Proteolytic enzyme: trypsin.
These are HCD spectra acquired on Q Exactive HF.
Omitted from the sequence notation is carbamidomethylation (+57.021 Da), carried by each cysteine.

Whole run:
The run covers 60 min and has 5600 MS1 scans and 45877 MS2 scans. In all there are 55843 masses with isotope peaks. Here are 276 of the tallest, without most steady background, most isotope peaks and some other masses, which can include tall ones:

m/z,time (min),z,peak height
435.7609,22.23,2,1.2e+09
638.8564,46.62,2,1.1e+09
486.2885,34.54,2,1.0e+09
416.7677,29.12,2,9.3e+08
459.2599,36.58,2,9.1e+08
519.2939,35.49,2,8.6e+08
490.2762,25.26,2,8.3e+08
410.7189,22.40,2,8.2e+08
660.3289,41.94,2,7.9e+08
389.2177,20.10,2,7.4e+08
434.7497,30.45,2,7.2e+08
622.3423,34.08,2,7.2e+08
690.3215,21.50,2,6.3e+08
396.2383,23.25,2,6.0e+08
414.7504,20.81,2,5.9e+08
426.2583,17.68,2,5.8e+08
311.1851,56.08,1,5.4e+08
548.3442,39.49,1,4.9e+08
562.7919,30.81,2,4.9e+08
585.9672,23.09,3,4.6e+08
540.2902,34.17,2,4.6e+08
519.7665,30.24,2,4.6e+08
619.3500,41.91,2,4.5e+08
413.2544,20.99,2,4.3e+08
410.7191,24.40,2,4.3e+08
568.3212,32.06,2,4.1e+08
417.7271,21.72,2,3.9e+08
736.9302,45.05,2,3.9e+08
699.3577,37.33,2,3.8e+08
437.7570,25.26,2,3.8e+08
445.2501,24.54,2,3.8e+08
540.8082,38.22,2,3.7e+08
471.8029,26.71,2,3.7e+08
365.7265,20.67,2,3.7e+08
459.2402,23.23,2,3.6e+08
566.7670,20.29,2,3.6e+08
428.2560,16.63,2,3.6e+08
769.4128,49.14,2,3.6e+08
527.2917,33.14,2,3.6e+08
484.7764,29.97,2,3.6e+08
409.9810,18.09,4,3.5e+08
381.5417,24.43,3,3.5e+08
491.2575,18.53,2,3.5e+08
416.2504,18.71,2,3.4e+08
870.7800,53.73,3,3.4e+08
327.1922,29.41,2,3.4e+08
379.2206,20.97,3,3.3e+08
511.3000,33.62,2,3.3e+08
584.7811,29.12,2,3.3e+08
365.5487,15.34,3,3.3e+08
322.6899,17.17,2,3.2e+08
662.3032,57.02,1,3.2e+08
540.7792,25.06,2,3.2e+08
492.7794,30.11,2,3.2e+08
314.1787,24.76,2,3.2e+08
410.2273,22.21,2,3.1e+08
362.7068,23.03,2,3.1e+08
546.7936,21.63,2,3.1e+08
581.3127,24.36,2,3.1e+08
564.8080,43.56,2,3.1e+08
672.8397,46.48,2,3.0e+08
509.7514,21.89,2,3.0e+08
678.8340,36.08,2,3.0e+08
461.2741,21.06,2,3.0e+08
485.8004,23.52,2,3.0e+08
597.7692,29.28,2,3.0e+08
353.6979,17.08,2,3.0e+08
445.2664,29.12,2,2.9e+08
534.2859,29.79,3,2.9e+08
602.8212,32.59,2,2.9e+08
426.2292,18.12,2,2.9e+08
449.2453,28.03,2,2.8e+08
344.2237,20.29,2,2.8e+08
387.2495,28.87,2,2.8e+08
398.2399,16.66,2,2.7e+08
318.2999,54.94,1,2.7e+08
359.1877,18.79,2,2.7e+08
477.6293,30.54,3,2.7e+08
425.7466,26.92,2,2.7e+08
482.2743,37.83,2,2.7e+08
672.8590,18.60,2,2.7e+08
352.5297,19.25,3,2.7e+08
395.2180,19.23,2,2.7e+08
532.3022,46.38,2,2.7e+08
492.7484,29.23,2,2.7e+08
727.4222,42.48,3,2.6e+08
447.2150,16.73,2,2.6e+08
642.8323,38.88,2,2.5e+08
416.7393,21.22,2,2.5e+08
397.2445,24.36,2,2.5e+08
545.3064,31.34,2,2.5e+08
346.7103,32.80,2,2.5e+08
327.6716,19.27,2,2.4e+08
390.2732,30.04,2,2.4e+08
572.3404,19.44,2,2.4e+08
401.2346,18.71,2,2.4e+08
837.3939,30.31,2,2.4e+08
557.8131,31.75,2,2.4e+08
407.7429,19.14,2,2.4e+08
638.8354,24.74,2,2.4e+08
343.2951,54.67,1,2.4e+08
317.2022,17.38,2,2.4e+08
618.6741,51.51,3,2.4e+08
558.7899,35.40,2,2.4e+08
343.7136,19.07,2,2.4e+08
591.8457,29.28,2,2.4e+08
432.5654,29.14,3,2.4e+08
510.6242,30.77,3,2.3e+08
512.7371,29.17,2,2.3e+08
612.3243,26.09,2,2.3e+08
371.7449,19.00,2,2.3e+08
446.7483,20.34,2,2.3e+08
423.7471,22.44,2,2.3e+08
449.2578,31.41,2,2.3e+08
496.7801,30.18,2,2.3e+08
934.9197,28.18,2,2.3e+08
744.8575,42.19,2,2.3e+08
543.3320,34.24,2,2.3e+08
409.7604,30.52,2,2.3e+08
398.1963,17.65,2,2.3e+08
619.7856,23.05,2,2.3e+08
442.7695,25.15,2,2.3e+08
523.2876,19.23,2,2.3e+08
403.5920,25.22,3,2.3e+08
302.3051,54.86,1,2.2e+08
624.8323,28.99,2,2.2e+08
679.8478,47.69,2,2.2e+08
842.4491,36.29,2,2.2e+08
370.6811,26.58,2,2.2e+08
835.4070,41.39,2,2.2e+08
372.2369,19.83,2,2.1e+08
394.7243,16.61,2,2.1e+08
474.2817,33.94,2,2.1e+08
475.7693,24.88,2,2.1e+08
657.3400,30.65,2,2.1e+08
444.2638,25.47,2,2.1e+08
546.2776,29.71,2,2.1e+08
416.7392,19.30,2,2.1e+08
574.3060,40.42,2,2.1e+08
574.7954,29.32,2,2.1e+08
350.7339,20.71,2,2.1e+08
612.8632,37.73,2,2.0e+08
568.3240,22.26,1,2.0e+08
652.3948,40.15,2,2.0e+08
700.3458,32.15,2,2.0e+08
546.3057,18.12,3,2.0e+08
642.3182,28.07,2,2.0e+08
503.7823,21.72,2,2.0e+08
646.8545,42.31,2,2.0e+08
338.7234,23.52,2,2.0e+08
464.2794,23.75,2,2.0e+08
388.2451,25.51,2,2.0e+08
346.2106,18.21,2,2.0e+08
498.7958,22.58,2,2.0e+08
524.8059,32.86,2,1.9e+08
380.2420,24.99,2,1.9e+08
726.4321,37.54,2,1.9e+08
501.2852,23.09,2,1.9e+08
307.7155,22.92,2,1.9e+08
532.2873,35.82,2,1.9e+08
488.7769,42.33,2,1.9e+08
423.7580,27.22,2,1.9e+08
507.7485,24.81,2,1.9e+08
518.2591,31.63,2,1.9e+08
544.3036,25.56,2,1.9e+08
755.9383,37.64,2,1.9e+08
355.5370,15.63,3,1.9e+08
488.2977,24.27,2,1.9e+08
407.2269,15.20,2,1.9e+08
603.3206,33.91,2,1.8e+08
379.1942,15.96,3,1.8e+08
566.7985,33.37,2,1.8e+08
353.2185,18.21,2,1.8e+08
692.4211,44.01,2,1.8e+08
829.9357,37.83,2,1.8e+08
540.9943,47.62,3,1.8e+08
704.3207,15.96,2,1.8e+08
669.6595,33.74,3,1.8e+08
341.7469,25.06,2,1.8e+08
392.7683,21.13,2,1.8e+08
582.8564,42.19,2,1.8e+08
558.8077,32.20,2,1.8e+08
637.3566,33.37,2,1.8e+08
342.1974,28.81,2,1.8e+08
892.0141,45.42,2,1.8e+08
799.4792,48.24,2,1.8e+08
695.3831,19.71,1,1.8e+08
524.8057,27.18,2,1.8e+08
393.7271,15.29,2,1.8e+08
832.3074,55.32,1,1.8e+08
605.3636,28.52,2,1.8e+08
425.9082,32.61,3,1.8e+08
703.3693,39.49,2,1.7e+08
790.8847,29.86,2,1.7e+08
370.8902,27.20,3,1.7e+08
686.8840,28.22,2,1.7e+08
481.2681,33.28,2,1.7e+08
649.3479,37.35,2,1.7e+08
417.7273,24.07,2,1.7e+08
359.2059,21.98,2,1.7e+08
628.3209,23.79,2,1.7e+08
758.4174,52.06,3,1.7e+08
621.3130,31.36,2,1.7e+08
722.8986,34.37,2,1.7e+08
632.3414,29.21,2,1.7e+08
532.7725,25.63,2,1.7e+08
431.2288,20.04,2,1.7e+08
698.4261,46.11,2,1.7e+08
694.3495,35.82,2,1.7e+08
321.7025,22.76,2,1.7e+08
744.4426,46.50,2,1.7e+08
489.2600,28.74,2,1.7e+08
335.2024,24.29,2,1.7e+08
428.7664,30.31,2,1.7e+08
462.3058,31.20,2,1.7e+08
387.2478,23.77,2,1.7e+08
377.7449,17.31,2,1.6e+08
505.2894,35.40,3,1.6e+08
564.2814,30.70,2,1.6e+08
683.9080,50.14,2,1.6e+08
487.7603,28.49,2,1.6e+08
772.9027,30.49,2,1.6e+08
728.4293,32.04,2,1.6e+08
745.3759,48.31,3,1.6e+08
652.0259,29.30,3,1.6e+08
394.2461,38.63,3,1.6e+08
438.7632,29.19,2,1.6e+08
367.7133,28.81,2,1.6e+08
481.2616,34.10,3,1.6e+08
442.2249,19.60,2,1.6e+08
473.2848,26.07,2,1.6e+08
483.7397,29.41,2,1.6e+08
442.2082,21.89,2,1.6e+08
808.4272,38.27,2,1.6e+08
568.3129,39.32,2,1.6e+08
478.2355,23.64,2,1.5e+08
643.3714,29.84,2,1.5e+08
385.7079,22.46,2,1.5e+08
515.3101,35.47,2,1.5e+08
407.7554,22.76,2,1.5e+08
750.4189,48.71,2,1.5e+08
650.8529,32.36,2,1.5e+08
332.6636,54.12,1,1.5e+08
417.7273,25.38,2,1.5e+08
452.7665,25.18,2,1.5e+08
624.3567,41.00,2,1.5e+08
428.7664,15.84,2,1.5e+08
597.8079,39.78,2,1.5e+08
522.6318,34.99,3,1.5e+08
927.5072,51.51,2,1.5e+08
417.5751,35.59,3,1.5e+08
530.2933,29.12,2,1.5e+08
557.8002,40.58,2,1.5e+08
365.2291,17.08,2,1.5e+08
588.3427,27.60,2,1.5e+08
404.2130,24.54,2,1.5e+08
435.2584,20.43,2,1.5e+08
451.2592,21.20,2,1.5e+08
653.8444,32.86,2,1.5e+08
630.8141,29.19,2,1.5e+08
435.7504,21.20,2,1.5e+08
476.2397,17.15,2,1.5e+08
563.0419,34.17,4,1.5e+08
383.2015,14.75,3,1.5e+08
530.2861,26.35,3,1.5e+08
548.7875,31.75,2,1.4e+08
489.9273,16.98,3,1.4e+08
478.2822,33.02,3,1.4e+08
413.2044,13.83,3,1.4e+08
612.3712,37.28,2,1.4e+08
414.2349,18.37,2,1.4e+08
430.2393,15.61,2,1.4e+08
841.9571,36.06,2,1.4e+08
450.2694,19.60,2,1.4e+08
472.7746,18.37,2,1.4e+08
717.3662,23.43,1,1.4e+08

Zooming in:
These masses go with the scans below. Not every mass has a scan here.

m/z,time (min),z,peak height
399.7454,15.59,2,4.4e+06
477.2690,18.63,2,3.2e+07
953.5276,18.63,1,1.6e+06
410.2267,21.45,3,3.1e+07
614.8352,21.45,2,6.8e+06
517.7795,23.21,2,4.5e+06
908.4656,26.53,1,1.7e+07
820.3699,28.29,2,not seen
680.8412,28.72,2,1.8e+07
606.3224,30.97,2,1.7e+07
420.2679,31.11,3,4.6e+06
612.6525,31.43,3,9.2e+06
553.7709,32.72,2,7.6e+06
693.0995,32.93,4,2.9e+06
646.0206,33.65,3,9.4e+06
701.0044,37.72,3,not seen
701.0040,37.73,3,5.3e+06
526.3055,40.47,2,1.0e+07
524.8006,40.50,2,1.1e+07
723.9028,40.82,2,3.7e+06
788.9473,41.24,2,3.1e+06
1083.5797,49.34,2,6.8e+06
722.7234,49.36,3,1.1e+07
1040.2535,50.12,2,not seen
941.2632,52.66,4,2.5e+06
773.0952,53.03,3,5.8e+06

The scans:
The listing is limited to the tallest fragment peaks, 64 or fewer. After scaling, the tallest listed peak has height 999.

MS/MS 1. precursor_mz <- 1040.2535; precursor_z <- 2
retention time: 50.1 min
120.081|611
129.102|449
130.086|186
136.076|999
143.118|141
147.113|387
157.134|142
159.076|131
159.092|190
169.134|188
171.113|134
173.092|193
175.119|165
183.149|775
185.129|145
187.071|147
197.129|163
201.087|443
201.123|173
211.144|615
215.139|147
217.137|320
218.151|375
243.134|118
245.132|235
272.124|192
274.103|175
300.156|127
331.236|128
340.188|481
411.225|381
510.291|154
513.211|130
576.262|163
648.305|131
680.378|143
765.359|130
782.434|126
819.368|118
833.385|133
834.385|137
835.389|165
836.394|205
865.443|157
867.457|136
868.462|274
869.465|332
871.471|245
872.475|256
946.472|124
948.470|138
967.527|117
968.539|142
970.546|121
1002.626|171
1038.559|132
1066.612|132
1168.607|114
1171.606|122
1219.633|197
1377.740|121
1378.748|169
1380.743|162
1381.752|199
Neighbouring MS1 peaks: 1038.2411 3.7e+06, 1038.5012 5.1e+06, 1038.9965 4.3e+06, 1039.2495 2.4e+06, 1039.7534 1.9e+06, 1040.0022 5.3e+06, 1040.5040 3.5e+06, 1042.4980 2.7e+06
Fragment annotation: none made
Likeliest peptide: not identified

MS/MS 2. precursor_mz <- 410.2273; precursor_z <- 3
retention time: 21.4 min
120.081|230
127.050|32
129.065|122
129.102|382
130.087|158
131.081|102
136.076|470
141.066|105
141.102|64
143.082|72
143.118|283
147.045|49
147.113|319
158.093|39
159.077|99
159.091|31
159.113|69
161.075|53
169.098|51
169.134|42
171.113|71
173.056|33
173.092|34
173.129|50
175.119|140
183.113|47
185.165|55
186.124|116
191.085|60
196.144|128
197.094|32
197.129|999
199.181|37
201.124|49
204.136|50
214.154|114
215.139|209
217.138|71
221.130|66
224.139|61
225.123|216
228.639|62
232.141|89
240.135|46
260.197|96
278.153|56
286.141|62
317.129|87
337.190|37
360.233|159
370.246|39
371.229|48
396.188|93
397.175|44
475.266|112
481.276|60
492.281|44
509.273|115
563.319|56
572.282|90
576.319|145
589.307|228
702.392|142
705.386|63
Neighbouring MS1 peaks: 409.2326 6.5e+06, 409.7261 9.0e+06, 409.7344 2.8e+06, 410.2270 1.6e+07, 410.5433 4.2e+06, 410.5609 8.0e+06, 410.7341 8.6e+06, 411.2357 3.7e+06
Fragment annotation:
* 158.09 = y1-NH3
* 175.12 = y1
* 214.15 = a2
* 224.14 = b2-H2O
* 225.12 = b2-NH3
* 232.14 = y2
* 286.14 = int. LDG
* 360.23 = y3
* 396.19 = b4-H2O
* 397.18 = b4-NH3
* 475.27 = y4
* 509.27 = b5-H2O
* 572.28 = y5-NH3
* 589.31 = y5
* 702.39 = y6
Likeliest peptide: QLDGLLNDKGR (prob. 99%)

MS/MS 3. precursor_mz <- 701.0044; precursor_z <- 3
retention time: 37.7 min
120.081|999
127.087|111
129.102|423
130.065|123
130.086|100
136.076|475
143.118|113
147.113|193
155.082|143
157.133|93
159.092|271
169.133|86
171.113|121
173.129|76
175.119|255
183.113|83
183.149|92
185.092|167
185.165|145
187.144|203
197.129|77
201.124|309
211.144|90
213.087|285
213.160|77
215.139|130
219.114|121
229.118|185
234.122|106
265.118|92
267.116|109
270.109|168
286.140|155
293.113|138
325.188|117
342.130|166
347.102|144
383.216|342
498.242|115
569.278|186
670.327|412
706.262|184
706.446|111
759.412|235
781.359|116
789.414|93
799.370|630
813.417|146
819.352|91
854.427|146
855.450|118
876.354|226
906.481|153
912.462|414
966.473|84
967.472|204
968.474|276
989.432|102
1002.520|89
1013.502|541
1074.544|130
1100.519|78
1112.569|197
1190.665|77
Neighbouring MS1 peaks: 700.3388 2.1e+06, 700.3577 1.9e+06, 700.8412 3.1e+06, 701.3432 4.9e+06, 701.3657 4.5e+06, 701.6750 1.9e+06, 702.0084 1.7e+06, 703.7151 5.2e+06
Fragment annotation:
* 120.08 = Imm-F
* 143.12 = a2
* 171.11 = b2
* 175.12 = y1
* 270.11 = int. GPD
* 347.10 = int. CAD
* 383.22 = y3
* 498.24 = y4
* 569.28 = y5
* 670.33 = y6
* 781.36 = y7-H2O
* 799.37 = y7
* 876.35 = b8
* 912.46 = y8
* 989.43 = b9
* 1013.50 = y9
* 1112.57 = y10
Likeliest peptide: LGPDFCADIVTIETADHAR (prob. 99%)

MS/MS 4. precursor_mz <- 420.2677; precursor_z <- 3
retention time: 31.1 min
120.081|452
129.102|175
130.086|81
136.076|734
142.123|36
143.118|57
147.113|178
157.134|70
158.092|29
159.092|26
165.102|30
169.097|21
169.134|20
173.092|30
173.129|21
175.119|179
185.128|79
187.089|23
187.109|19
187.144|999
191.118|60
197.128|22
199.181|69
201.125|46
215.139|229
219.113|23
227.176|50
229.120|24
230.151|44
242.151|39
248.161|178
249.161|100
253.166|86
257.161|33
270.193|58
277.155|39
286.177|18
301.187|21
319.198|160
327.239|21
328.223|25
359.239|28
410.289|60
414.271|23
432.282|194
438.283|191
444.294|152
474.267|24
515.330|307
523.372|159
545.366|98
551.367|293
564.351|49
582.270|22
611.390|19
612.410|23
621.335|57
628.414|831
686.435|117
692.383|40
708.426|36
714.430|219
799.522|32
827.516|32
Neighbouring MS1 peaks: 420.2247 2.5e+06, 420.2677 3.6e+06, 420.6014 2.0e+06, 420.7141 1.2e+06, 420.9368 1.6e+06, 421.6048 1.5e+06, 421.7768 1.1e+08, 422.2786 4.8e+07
Fragment annotation:
* 129.10 = y1-H2O
* 130.09 = y1-NH3
* 136.08 = Imm-Y
* 147.11 = y1
* 175.12 = b3-H2O++
* 230.15 = y2-H2O
* 248.16 = y2
* 253.17 = b2-NH3
* 270.19 = b2
* 286.18 = int. LAT
* 301.19 = y3-H2O
* 319.20 = y3
* 410.29 = a4
* 414.27 = y4-H2O
* 432.28 = y4
* 438.28 = b4
* 523.37 = a5
* 545.37 = y5
* 551.37 = b5
* 564.35 = y10-H2O++
* 686.44 = a6
* 708.43 = y6
* 714.43 = b6
* 799.52 = a7
* 827.52 = b7
Likeliest peptide: IRPALYILATK (prob. 90%) / IRPALYLLATK (prob. 5%)
Mass alone cannot separate the I and L versions.

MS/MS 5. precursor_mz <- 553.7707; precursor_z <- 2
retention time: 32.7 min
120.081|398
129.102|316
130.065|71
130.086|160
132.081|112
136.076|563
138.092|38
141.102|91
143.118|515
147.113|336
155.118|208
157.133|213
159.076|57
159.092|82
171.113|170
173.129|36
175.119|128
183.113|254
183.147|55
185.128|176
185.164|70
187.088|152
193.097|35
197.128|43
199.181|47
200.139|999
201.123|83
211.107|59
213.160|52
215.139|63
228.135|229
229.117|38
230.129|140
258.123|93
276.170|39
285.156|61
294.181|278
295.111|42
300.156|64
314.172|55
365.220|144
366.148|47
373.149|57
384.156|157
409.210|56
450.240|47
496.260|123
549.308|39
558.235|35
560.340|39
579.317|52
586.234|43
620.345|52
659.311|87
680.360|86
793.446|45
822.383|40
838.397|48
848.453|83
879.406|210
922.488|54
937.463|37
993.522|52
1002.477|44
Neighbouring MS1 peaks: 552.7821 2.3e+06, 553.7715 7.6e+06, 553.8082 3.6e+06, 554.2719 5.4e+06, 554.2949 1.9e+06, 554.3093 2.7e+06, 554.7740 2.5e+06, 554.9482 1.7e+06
Fragment annotation:
* 120.08 = Imm-F
* 129.10 = y1-H2O
* 130.09 = y1-NH3
* 136.08 = Imm-Y
* 143.12 = int. LG-CO
* 147.11 = y1
* 171.11 = int. LG
* 200.14 = a2
* 211.11 = b2-NH3
* 228.14 = b2
* 276.17 = y2-H2O
* 285.16 = b3
* 294.18 = y2
* 295.11 = int. YM
* 365.22 = y3
* 366.15 = int. YMA
* 384.16 = int. GYY
* 496.26 = y4
* 822.38 = y6
* 879.41 = y7
Likeliest peptide: NLGYYMAFK (prob. 99%)

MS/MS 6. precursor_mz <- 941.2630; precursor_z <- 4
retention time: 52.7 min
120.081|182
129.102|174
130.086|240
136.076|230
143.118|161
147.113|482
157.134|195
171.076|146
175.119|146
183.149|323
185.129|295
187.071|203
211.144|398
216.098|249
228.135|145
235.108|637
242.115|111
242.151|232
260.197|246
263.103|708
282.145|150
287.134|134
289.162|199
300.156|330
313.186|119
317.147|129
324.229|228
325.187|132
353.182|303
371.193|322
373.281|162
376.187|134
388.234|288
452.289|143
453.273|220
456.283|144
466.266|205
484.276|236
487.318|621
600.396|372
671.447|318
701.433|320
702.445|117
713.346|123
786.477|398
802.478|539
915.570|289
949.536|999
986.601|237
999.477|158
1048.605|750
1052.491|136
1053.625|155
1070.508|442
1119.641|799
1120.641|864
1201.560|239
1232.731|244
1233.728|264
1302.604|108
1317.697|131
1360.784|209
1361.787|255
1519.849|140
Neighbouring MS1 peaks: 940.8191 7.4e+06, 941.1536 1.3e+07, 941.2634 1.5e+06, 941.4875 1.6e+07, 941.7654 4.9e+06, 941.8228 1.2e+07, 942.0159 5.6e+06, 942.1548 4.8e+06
Fragment annotation:
* 120.08 = Imm-F
* 175.12 = y1
* 235.11 = a2
* 263.10 = b2
* 287.13 = int. AQS
* 289.16 = y2
* 313.19 = int. VVN
* 324.23 = int. LPI
* 376.19 = b3
* 388.23 = y3
* 453.27 = int. PILE
* 701.43 = y6
* 802.48 = y7
* 915.57 = y8
* 986.60 = y9
* 1317.70 = y12
Likeliest peptide: DFLPILEPAAQSGRPLLVIAEDVDSEALTTLVVNR (prob. 90%)

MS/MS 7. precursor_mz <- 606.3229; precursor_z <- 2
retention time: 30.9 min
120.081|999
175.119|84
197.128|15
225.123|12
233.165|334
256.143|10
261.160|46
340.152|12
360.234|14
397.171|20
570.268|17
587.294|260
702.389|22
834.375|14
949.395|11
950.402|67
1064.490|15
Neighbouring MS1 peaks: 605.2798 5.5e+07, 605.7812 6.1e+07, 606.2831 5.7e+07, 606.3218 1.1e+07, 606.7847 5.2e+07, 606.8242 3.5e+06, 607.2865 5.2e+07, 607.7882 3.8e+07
Relative to scan 2, this peptide measures about 17.03 Da lighter. The peaks in common include that scan's y1, y3 and y6.
Fragment annotation:
* 175.12 = y1
* 197.13 = a2
* 225.12 = b2
* 340.15 = b3
* 360.23 = y3
* 397.17 = b4
* 702.39 = y6
Likeliest peptide: [Gln->pyro-Glu]-QLDGLLNDKGR (prob. 90%)

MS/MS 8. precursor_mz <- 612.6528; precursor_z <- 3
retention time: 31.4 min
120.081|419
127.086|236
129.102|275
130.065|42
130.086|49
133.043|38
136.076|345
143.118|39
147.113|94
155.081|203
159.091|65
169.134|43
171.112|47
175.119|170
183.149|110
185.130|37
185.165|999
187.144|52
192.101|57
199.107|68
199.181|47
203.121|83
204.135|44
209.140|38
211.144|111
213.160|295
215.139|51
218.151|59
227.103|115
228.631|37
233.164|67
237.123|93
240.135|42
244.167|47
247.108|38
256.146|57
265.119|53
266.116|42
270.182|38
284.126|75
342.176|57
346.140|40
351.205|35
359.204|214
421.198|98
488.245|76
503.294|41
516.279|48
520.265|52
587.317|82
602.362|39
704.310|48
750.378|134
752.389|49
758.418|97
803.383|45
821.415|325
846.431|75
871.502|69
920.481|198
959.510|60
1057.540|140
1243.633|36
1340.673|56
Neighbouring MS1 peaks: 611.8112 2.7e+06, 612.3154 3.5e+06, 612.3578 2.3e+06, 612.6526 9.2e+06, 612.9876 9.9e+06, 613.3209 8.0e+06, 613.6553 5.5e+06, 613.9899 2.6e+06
Fragment annotation:
* 127.09 = int. GP-CO
* 136.08 = Imm-Y
* 143.12 = int. LG-CO
* 155.08 = int. GP
* 159.09 = Imm-W
* 171.11 = int. LG
* 175.12 = y1
* 185.17 = a2
* 199.11 = int. PE-CO
* 213.16 = b2
* 227.10 = int. PE
* 270.18 = b3
* 284.13 = int. GPE
* 342.18 = y3-NH3
* 359.20 = y3
* 421.20 = int. PWH
* 488.25 = y4
* 520.27 = y9-H2O++
* 587.32 = y5
* 750.38 = y6
* 821.42 = y7
* 920.48 = y8
* 1057.54 = y9
* 1243.63 = y10
* 1340.67 = y11
Likeliest peptide: VLGPEPWHVAYVEPSR (prob. 99%)

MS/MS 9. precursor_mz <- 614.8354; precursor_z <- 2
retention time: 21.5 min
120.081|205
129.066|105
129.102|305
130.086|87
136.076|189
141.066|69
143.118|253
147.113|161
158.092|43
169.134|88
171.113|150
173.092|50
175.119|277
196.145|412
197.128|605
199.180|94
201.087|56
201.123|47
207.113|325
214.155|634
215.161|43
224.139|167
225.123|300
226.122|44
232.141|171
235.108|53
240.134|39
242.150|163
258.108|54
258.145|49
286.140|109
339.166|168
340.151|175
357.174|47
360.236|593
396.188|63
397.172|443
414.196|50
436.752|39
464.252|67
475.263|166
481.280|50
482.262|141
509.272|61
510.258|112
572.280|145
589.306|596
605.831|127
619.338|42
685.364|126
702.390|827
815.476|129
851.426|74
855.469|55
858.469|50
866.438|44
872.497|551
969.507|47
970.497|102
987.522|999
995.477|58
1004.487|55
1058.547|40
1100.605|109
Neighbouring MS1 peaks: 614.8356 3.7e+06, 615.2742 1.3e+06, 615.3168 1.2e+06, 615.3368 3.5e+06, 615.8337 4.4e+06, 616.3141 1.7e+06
The same neutral mass as scan 2, at another charge and at about the same time. Shared peaks include scan 2's y1, y2, y3, y4, y5 and y6.
Fragment annotation:
* 143.12 = int. GL-CO
* 158.09 = y1-NH3
* 171.11 = int. GL
* 175.12 = y1
* 214.16 = a2
* 224.14 = b2-H2O
* 225.12 = b2-NH3
* 232.14 = y2
* 242.15 = b2
* 286.14 = int. LDG
* 339.17 = b3-H2O
* 340.15 = b3-NH3
* 357.17 = b3
* 360.24 = y3
* 396.19 = b4-H2O
* 397.17 = b4-NH3
* 414.20 = b4
* 436.75 = y8++
* 475.26 = y4
* 509.27 = b5-H2O
* 510.26 = b5-NH3
* 572.28 = y5-NH3
* 589.31 = y5
* 605.83 = p-H2O++
* 685.36 = y6-NH3
* 702.39 = y6
* 815.48 = y7
* 851.43 = b8-H2O
* 855.47 = y8-NH3
* 872.50 = y8
* 969.51 = y9-H2O
* 970.50 = y9-NH3
* 987.52 = y9
* 1100.61 = y10
Likeliest peptide: QLDGLLNDKGR (prob. 99%)

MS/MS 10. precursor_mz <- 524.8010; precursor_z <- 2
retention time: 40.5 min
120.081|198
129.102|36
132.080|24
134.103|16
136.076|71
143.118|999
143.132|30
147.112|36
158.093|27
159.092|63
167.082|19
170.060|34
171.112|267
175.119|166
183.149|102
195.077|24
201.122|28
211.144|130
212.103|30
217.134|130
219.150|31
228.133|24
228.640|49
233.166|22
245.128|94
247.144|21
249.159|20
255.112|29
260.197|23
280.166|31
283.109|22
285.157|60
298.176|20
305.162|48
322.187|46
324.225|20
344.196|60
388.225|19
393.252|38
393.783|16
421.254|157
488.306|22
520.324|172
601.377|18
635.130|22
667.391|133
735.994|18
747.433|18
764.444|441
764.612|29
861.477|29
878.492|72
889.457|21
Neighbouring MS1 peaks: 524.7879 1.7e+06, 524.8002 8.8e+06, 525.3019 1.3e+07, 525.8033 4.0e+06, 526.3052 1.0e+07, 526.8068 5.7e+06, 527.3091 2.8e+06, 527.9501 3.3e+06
Fragment annotation:
* 120.08 = Imm-F
* 143.12 = a2
* 158.09 = y1-NH3
* 171.11 = b2
* 175.12 = y1
* 212.10 = int. NP
* 217.13 = int. PF-CO
* 219.15 = int. FV-CO
* 228.13 = int. LN
* 245.13 = int. PF
* 247.14 = int. FV
* 285.16 = b3
* 305.16 = y2-NH3
* 322.19 = y2
* 344.20 = int. PFV
* 421.25 = y3
* 520.32 = y4
* 667.39 = y5
* 764.44 = y6
* 878.49 = y7
Likeliest peptide: GLNPFVVFR (prob. 99%)

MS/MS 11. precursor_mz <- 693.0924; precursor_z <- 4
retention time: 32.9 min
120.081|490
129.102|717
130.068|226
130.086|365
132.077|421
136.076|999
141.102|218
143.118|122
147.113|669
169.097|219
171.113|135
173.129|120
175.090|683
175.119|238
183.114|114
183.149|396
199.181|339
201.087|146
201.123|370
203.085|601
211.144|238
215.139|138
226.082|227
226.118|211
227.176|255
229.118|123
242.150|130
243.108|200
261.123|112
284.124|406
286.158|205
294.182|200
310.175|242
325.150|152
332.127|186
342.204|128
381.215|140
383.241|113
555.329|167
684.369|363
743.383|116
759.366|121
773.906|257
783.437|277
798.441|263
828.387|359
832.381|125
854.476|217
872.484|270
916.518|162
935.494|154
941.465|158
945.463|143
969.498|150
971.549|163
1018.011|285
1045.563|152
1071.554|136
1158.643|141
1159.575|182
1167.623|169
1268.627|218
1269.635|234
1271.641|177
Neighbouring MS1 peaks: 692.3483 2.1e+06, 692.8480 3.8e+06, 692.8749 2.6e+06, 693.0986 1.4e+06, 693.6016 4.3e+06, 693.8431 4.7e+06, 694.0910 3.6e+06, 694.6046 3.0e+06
Fragment annotation:
* 129.10 = y1-H2O
* 130.09 = y1-NH3
* 147.11 = y1
* 175.09 = a2
* 203.09 = b2
* 284.12 = int. PAD
* 332.13 = b3
* 342.20 = int. ELV
* 383.24 = y3
* 555.33 = y5
* 684.37 = y6
* 783.44 = y7
* 854.48 = y8
* 1268.63 = y12
* 1269.64 = y12 iso1
Likeliest peptide: MAEPIVDSEGKELVPADMAVEATHVK as its M+3 isotope (prob. 90%)

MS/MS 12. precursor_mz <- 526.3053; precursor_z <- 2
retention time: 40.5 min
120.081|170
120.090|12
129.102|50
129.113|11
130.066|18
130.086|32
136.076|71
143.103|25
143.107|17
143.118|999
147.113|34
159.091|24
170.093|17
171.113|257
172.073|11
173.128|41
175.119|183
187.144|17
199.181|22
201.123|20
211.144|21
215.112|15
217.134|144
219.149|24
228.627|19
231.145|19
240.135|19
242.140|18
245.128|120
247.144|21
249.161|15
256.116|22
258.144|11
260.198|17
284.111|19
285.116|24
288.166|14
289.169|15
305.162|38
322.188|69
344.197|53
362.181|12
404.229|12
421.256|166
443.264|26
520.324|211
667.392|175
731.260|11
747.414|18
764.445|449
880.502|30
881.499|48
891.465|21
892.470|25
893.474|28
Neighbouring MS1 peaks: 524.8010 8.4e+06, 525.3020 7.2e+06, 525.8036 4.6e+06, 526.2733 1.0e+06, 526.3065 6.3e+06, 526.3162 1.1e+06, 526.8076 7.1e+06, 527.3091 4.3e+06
Fragment annotation:
* 120.08 = Imm-F
* 129.11 = Imm-R
* 143.12 = a2
* 171.11 = b2
* 175.12 = y1
* 217.13 = int. PF-CO
* 219.15 = int. FV-CO
* 245.13 = int. PF
* 247.14 = int. FV
* 305.16 = y2-NH3
* 322.19 = y2
* 344.20 = int. PFV
* 404.23 = y3-NH3
* 421.26 = y3
* 443.26 = int. PFVV
* 520.32 = y4
* 667.39 = y5
* 747.41 = y6-NH3
* 764.45 = y6
Likeliest peptide: GLNPFVVFR as its M+3 isotope (prob. 99%)

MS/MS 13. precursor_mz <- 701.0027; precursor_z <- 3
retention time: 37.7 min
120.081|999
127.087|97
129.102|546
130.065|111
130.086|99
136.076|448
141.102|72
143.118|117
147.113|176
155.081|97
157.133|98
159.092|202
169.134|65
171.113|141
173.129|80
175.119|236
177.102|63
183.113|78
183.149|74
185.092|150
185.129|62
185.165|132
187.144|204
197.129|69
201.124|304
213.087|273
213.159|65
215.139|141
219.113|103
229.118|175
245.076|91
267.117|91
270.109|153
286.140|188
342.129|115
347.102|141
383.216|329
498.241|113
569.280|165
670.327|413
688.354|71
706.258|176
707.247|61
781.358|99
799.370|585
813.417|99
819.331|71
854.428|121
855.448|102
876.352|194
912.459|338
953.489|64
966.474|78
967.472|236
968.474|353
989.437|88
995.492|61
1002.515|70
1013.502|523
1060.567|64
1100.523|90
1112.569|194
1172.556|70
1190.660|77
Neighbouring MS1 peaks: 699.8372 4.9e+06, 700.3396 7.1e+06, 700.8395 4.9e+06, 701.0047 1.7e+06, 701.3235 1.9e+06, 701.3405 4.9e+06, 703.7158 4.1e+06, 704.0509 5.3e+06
Same precursor as scan 3 and at about the same time. Recurring here: scan 3's y3, y4, y5, y6, y7, y8, y9 and y10.
Fragment annotation:
* 120.08 = Imm-F
* 127.09 = int. GP-CO
* 143.12 = a2
* 155.08 = int. GP
* 171.11 = b2
* 173.13 = int. VT-CO
* 175.12 = y1
* 183.11 = int. VT-H2O
* 185.09 = int. PD-CO
* 185.17 = int. IV-CO
* 187.14 = int. TI-CO
* 197.13 = int. TI-H2O
* 201.12 = int. VT
* 213.09 = int. PD
* 213.16 = int. IV
* 215.14 = int. TI
* 229.12 = int. DI
* 270.11 = int. GPD
* 347.10 = int. CAD
* 383.22 = y3
* 498.24 = y4
* 569.28 = y5
* 670.33 = y6
* 781.36 = y7-H2O
* 799.37 = y7
* 876.35 = b8
* 912.46 = y8
* 989.44 = b9
* 995.49 = y9-H2O
* 1013.50 = y9
* 1112.57 = y10
Likeliest peptide: LGPDFCADIVTIETADHAR (prob. 99%)

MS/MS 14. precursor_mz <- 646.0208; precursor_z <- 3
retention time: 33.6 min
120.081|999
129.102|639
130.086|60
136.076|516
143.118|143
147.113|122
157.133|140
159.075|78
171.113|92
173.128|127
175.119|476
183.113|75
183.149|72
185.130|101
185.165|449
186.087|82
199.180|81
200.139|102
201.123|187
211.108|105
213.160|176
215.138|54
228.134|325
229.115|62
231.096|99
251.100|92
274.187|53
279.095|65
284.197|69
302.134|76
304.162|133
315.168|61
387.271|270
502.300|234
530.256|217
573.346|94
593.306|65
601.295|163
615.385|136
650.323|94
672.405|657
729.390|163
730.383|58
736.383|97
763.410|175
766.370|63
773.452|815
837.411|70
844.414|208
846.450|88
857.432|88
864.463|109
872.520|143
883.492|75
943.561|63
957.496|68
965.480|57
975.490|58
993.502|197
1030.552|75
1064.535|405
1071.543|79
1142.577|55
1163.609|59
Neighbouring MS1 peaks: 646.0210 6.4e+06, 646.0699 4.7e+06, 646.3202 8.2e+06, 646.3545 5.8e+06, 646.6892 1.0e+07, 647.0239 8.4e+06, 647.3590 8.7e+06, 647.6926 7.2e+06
Fragment annotation:
* 143.12 = int. GI-CO
* 159.08 = int. TG
* 171.11 = int. GI
* 173.13 = int. VT-CO
* 175.12 = y1
* 183.11 = int. VT-H2O
* 185.17 = int. LV-CO
* 200.14 = a2
* 201.12 = int. VT
* 211.11 = b2-NH3
* 213.16 = int. LV
* 215.14 = int. IT
* 228.13 = b2
* 231.10 = int. TE
* 274.19 = y2
* 302.13 = int. TEA
* 387.27 = y3
* 502.30 = y4
* 593.31 = b5
* 615.39 = y5
* 650.32 = b6
* 672.41 = y6
* 763.41 = b7
* 773.45 = y7
* 846.45 = b8-H2O
* 864.46 = b8
* 872.52 = y8
* 943.56 = y9
* 975.49 = b9-H2O
* 993.50 = b9
* 1064.54 = b10
* 1163.61 = b11
Likeliest peptide: VQVEHGITEAVTGIDLVR (prob. 99%)

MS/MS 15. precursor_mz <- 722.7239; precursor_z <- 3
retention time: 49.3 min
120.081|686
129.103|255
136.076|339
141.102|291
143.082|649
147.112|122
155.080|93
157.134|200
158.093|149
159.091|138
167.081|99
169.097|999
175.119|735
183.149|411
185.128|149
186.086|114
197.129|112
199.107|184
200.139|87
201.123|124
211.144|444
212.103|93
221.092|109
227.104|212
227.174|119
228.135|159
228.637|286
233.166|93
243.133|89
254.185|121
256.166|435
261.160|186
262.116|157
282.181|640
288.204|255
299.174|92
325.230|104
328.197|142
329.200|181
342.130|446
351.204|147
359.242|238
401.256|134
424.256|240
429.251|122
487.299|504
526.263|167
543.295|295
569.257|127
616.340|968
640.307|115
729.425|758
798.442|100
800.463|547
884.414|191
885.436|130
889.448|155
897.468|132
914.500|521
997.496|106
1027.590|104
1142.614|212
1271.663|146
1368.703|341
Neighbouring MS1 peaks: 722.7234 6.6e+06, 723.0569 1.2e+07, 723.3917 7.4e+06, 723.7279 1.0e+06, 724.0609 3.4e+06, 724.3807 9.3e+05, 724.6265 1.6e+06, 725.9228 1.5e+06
Fragment annotation:
* 120.08 = Imm-F
* 141.10 = int. PA-CO
* 143.08 = b2
* 157.13 = int. AL-CO
* 158.09 = y1-NH3
* 169.10 = int. PA
* 175.12 = y1
* 183.15 = int. LP-CO
* 185.13 = int. AL
* 186.09 = int. NA
* 199.11 = int. PE-CO
* 200.14 = int. LN-CO
* 211.14 = int. LP
* 212.10 = int. NP
* 227.10 = int. PE
* 228.14 = int. LN
* 233.17 = int. IF-CO
* 243.13 = int. LE
* 256.17 = b3
* 261.16 = int. IF
* 262.12 = int. FN
* 282.18 = int. ALP
* 288.20 = y2
* 299.17 = int. LNA
* 342.13 = int. PED
* 359.24 = y3
* 424.26 = b5
* 429.25 = int. PAIF
* 487.30 = y4
* 543.30 = int. PAIFN
* 569.26 = int. PEDLN
* 616.34 = y5
* 729.43 = y6
* 798.44 = b8
* 800.46 = y7
* 914.50 = y8
* 1027.59 = y9
* 1142.61 = y10
* 1271.66 = y11
* 1368.70 = y12
Likeliest peptide: AALPAIFNPEDLNALEQALR (prob. 99%)

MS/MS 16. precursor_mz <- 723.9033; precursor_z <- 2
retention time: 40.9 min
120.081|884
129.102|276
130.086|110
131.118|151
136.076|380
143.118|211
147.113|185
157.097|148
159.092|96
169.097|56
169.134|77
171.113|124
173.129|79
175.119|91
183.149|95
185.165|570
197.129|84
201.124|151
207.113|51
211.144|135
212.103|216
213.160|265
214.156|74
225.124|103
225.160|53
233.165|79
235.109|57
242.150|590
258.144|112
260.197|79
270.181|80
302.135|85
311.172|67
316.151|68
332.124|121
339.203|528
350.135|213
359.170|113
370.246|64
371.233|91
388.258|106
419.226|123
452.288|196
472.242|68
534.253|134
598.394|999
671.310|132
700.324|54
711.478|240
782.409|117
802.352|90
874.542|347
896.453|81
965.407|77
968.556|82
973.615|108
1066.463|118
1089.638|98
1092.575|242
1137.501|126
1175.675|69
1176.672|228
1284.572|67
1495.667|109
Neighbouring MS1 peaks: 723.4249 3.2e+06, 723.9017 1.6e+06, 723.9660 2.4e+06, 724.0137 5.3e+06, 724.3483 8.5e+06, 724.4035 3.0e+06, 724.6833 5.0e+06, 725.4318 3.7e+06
Fragment annotation:
* 120.08 = Imm-F
* 129.10 = y1-H2O
* 130.09 = y1-NH3
* 136.08 = Imm-Y
* 147.11 = y1
* 214.16 = a2
* 225.12 = b2-NH3
* 242.15 = b2
* 311.17 = int. PVN
* 339.20 = int. QIP
* 452.29 = b4
* 782.41 = y6
* 896.45 = y7
* 1092.58 = y9
Likeliest peptide: LQIPVNPYEVFK (prob. 99%)
Probable co-eluting peptide: VGISDVYLPLQIK (2+), giving b2 157.10, y2 260.20, b3 270.18, y3 388.26, b5 472.24, y5 598.39, y6 711.48, y7 874.54, y8 973.62, y10 1175.68

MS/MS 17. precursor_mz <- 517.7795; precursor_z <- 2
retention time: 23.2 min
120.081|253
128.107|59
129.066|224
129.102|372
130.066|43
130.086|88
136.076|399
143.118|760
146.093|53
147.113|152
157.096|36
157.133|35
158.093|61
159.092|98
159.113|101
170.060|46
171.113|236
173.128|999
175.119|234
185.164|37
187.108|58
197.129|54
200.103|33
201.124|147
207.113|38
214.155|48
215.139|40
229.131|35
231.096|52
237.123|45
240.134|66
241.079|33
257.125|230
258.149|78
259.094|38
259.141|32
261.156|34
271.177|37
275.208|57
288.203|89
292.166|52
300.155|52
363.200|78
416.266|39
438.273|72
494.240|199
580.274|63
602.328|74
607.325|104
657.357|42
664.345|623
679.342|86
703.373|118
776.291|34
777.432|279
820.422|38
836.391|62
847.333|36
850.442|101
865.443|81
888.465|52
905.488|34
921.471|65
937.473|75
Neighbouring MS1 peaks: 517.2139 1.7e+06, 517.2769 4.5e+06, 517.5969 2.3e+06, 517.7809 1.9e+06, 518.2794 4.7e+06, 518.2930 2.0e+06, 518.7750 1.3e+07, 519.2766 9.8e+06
Fragment annotation:
* 129.07 = b2
* 158.09 = y1-NH3
* 175.12 = y1
* 229.13 = a3
* 257.13 = b3
* 259.14 = y2-NH3
* 363.20 = y3
* 494.24 = y4
* 607.33 = y5
* 664.35 = y6
* 777.43 = y7
* 888.47 = y8-NH3
* 905.49 = y8
Likeliest peptide: GAQLGIMSTR as its M+1 isotope (prob. 99%)

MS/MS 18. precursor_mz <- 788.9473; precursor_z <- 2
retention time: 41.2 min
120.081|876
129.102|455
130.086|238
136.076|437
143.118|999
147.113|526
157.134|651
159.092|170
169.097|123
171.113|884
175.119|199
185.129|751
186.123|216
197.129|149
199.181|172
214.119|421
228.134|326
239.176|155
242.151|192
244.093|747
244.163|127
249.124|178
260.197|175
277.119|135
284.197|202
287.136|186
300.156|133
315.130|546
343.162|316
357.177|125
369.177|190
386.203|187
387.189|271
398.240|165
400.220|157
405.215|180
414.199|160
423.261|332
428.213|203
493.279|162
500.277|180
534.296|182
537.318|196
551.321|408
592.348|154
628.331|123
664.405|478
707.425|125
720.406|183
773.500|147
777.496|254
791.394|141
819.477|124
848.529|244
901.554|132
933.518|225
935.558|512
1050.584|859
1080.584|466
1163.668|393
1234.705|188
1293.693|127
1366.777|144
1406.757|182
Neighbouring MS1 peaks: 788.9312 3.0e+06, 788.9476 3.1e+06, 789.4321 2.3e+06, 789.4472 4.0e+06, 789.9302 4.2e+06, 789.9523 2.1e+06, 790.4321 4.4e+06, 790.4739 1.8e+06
Fragment annotation:
* 120.08 = Imm-F
* 129.10 = y1-H2O
* 130.09 = y1-NH3
* 147.11 = y1
* 157.13 = a2
* 185.13 = b2
* 284.20 = b3
* 398.24 = b4
* 493.28 = y4
* 592.35 = y5
* 720.41 = y6
* 819.48 = y7
* 933.52 = y8
* 1080.58 = y9
* 1293.69 = y11
Likeliest peptide: ALVNVFNVQVQAFK (prob. 99%)

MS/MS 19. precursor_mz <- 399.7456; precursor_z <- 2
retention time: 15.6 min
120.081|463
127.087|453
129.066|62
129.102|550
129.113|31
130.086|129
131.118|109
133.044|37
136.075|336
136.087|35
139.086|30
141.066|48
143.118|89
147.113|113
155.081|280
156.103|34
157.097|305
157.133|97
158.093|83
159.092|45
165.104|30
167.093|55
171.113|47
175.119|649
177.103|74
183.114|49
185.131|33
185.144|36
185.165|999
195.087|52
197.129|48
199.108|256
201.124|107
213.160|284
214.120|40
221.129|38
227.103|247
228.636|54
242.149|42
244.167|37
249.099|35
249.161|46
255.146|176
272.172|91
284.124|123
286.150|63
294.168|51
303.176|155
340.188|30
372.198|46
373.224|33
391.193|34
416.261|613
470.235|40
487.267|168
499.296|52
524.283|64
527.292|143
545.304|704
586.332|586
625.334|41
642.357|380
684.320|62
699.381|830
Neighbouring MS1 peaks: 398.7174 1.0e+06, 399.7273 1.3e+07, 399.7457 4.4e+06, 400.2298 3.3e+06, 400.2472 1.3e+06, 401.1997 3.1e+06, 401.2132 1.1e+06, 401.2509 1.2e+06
Fragment annotation:
* 129.11 = Imm-R
* 158.09 = y1-NH3
* 175.12 = y1
* 185.17 = a2
* 213.16 = b2
* 255.15 = y2-NH3
* 272.17 = y2
* 373.22 = y3
* 470.24 = y4-NH3
* 487.27 = y4
* 586.33 = y5
Likeliest peptide: VIVNTPR (prob. 80%)

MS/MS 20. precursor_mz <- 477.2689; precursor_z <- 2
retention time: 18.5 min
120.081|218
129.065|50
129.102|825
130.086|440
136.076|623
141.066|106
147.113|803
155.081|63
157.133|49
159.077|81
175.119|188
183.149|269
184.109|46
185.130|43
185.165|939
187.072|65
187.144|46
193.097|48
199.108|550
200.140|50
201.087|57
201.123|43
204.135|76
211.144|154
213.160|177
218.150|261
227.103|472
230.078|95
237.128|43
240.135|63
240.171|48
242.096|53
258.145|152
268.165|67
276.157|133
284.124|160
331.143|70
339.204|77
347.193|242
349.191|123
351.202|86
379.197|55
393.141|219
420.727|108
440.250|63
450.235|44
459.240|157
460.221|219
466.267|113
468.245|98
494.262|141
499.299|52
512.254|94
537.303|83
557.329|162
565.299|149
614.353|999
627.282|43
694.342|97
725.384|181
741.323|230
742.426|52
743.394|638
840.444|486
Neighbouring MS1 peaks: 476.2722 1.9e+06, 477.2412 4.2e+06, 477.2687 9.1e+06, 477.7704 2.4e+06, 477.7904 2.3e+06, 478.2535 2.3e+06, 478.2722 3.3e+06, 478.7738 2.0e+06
Fragment annotation:
* 129.10 = y1-H2O
* 130.09 = y1-NH3
* 147.11 = y1
* 183.15 = a2
* 211.14 = b2
* 258.15 = y2-H2O
* 268.17 = int. GPI
* 276.16 = y2
* 284.12 = int. PEG
* 339.20 = int. GPIA
* 347.19 = y3
* 379.20 = b4-H2O
* 420.73 = y8++
* 466.27 = a5
* 494.26 = b5
* 557.33 = y5
* 565.30 = int. PEGPIA
* 614.35 = y6
* 725.38 = y7-H2O
* 743.39 = y7
* 840.44 = y8
Likeliest peptide: IPEGPIAEK (prob. 99%)

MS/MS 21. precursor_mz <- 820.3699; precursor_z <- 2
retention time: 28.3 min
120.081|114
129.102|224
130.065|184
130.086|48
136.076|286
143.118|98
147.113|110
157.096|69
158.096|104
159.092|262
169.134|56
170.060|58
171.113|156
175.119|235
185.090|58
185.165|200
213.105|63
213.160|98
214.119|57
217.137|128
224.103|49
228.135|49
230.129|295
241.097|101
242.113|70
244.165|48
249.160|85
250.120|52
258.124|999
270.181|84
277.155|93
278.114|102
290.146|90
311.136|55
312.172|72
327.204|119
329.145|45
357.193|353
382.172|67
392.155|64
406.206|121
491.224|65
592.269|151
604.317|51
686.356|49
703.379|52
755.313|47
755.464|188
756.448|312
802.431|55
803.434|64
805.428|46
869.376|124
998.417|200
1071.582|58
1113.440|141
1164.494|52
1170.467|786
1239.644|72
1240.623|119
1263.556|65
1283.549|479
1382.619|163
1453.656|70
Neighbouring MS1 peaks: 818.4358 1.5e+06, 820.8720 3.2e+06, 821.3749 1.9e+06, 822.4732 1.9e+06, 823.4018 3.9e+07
Fragment annotation:
* 136.08 = Imm-Y
* 143.12 = int. AV-CO
* 159.09 = Imm-W
* 171.11 = int. AV
* 175.12 = y1
* 185.17 = int. VI-CO
* 213.16 = int. VI
* 230.13 = a2
* 250.12 = int. NY-CO
* 258.12 = b2
* 270.18 = int. VIG
* 278.11 = int. NY
* 357.19 = b3
* 406.21 = y4
* 592.27 = y6
* 869.38 = y8
* 998.42 = y9
* 1113.44 = y10
* 1170.47 = y11
* 1283.55 = y12
* 1382.62 = y13
* 1453.66 = y14
Likeliest peptide: WAVIGDENYGEGSSR (prob. 99%)

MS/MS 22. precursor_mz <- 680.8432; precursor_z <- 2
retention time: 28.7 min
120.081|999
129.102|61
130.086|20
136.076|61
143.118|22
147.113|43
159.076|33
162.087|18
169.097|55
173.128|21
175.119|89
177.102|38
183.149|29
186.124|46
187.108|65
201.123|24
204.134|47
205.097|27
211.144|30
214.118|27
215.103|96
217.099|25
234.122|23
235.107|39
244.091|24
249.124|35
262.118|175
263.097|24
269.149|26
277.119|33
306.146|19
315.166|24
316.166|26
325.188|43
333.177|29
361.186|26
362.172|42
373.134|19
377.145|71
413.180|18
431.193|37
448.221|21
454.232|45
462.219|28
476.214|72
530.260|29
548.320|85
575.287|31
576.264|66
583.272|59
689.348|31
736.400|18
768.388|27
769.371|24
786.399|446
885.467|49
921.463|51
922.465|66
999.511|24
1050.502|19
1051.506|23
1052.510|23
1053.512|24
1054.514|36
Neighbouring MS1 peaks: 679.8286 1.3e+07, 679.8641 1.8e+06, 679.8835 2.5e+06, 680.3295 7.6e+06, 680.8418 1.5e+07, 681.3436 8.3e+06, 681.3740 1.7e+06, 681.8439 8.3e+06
Fragment annotation:
* 120.08 = Imm-F
* 129.10 = y1-H2O
* 130.09 = y1-NH3
* 147.11 = y1
* 183.15 = int. PL-CO
* 186.12 = y2-H2O
* 187.11 = a2
* 204.13 = y2
* 211.14 = int. PL
* 214.12 = int. NV
* 215.10 = b2
* 234.12 = int. FN-CO
* 244.09 = int. NE
* 262.12 = int. FN
* 315.17 = y3-H2O
* 325.19 = int. PLN
* 333.18 = y3
* 361.19 = int. FNV
* 362.17 = b3
* 373.13 = int. NEE
* 377.15 = int. DFN
* 448.22 = a4
* 454.23 = int. PLNE
* 462.22 = y4
* 476.21 = b4
* 575.29 = b5
* 576.26 = y5
* 583.27 = int. PLNEE
* 689.35 = y6
* 768.39 = b7-NH3
* 769.37 = y7-NH3
* 786.40 = y7
* 885.47 = y8
* 999.51 = y9
Likeliest peptide: VDFNVPLNEEGK (prob. 99%)

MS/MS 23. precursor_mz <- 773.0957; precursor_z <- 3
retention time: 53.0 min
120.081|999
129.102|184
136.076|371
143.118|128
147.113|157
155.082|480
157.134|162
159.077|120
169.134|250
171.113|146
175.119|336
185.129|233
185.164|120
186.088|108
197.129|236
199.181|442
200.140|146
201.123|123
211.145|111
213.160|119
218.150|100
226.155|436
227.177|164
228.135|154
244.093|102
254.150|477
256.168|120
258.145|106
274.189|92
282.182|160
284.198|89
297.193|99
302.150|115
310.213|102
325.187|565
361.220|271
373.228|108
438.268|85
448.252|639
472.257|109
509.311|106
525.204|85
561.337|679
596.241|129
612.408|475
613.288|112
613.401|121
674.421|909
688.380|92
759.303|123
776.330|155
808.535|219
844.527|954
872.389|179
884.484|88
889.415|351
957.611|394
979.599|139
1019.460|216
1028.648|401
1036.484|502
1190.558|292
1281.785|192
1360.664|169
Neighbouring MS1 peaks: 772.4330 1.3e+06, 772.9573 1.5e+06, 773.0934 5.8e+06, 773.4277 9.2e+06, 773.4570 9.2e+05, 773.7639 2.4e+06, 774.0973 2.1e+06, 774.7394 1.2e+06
Fragment annotation:
* 120.08 = Imm-F
* 136.08 = Imm-Y
* 143.12 = int. VA-CO
* 155.08 = int. PG
* 157.13 = int. AL-CO
* 171.11 = int. VA
* 175.12 = y1
* 185.13 = int. AL
* 185.16 = int. VI-CO
* 186.09 = int. GQ
* 199.18 = int. IL-CO
* 201.12 = int. LS
* 213.16 = int. VI
* 227.18 = int. IL
* 228.14 = int. GVA
* 254.15 = int. PGV
* 256.17 = int. ALA
* 274.19 = y2
* 284.20 = int. VAL
* 302.15 = int. FPG
* 325.19 = int. PGVA
* 361.22 = y3
* 438.27 = int. PGVAL
* 448.25 = y4
* 509.31 = int. PGVALA
* 525.20 = b6-NH3
* 561.34 = y5
* 596.24 = b7-NH3
* 674.42 = y6
* 759.30 = b8-NH3
* 776.33 = b8
* 844.53 = y8
* 872.39 = b9-NH3
* 889.42 = b9
* 957.61 = y9
* 1019.46 = b10-NH3
* 1028.65 = y10
* 1036.48 = b10
* 1190.56 = b12
* 1281.79 = y13
* 1360.66 = b14
Likeliest peptide: AGQGNNAYIFPGVALAVILSSVR (prob. 99%)

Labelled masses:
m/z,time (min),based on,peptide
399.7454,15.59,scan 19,VIVNTPR (uncertain)
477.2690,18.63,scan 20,IPEGPIAEK
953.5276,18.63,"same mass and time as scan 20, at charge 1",IPEGPIAEK
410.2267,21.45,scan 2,QLDGLLNDKGR
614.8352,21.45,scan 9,QLDGLLNDKGR
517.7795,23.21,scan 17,GAQLGIMSTR as its M+1 isotope
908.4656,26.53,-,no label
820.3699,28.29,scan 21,WAVIGDENYGEGSSR
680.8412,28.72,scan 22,VDFNVPLNEEGK
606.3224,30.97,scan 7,[Gln->pyro-Glu]-QLDGLLNDKGR
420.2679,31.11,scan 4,IRPALYILATK
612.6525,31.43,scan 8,VLGPEPWHVAYVEPSR
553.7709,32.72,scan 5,NLGYYMAFK
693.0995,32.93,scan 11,MAEPIVDSEGKELVPADMAVEATHVK as its M+3 isotope
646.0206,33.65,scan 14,VQVEHGITEAVTGIDLVR
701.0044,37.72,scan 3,LGPDFCADIVTIETADHAR
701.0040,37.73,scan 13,LGPDFCADIVTIETADHAR
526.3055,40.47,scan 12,GLNPFVVFR as its M+3 isotope
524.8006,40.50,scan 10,GLNPFVVFR
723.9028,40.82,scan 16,LQIPVNPYEVFK
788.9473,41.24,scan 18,ALVNVFNVQVQAFK
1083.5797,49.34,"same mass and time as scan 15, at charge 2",AALPAIFNPEDLNALEQALR
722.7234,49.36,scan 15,AALPAIFNPEDLNALEQALR
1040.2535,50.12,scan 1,no label
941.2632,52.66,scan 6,DFLPILEPAAQSGRPLLVIAEDVDSEALTTLVVNR
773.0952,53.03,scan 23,AGQGNNAYIFPGVALAVILSSVR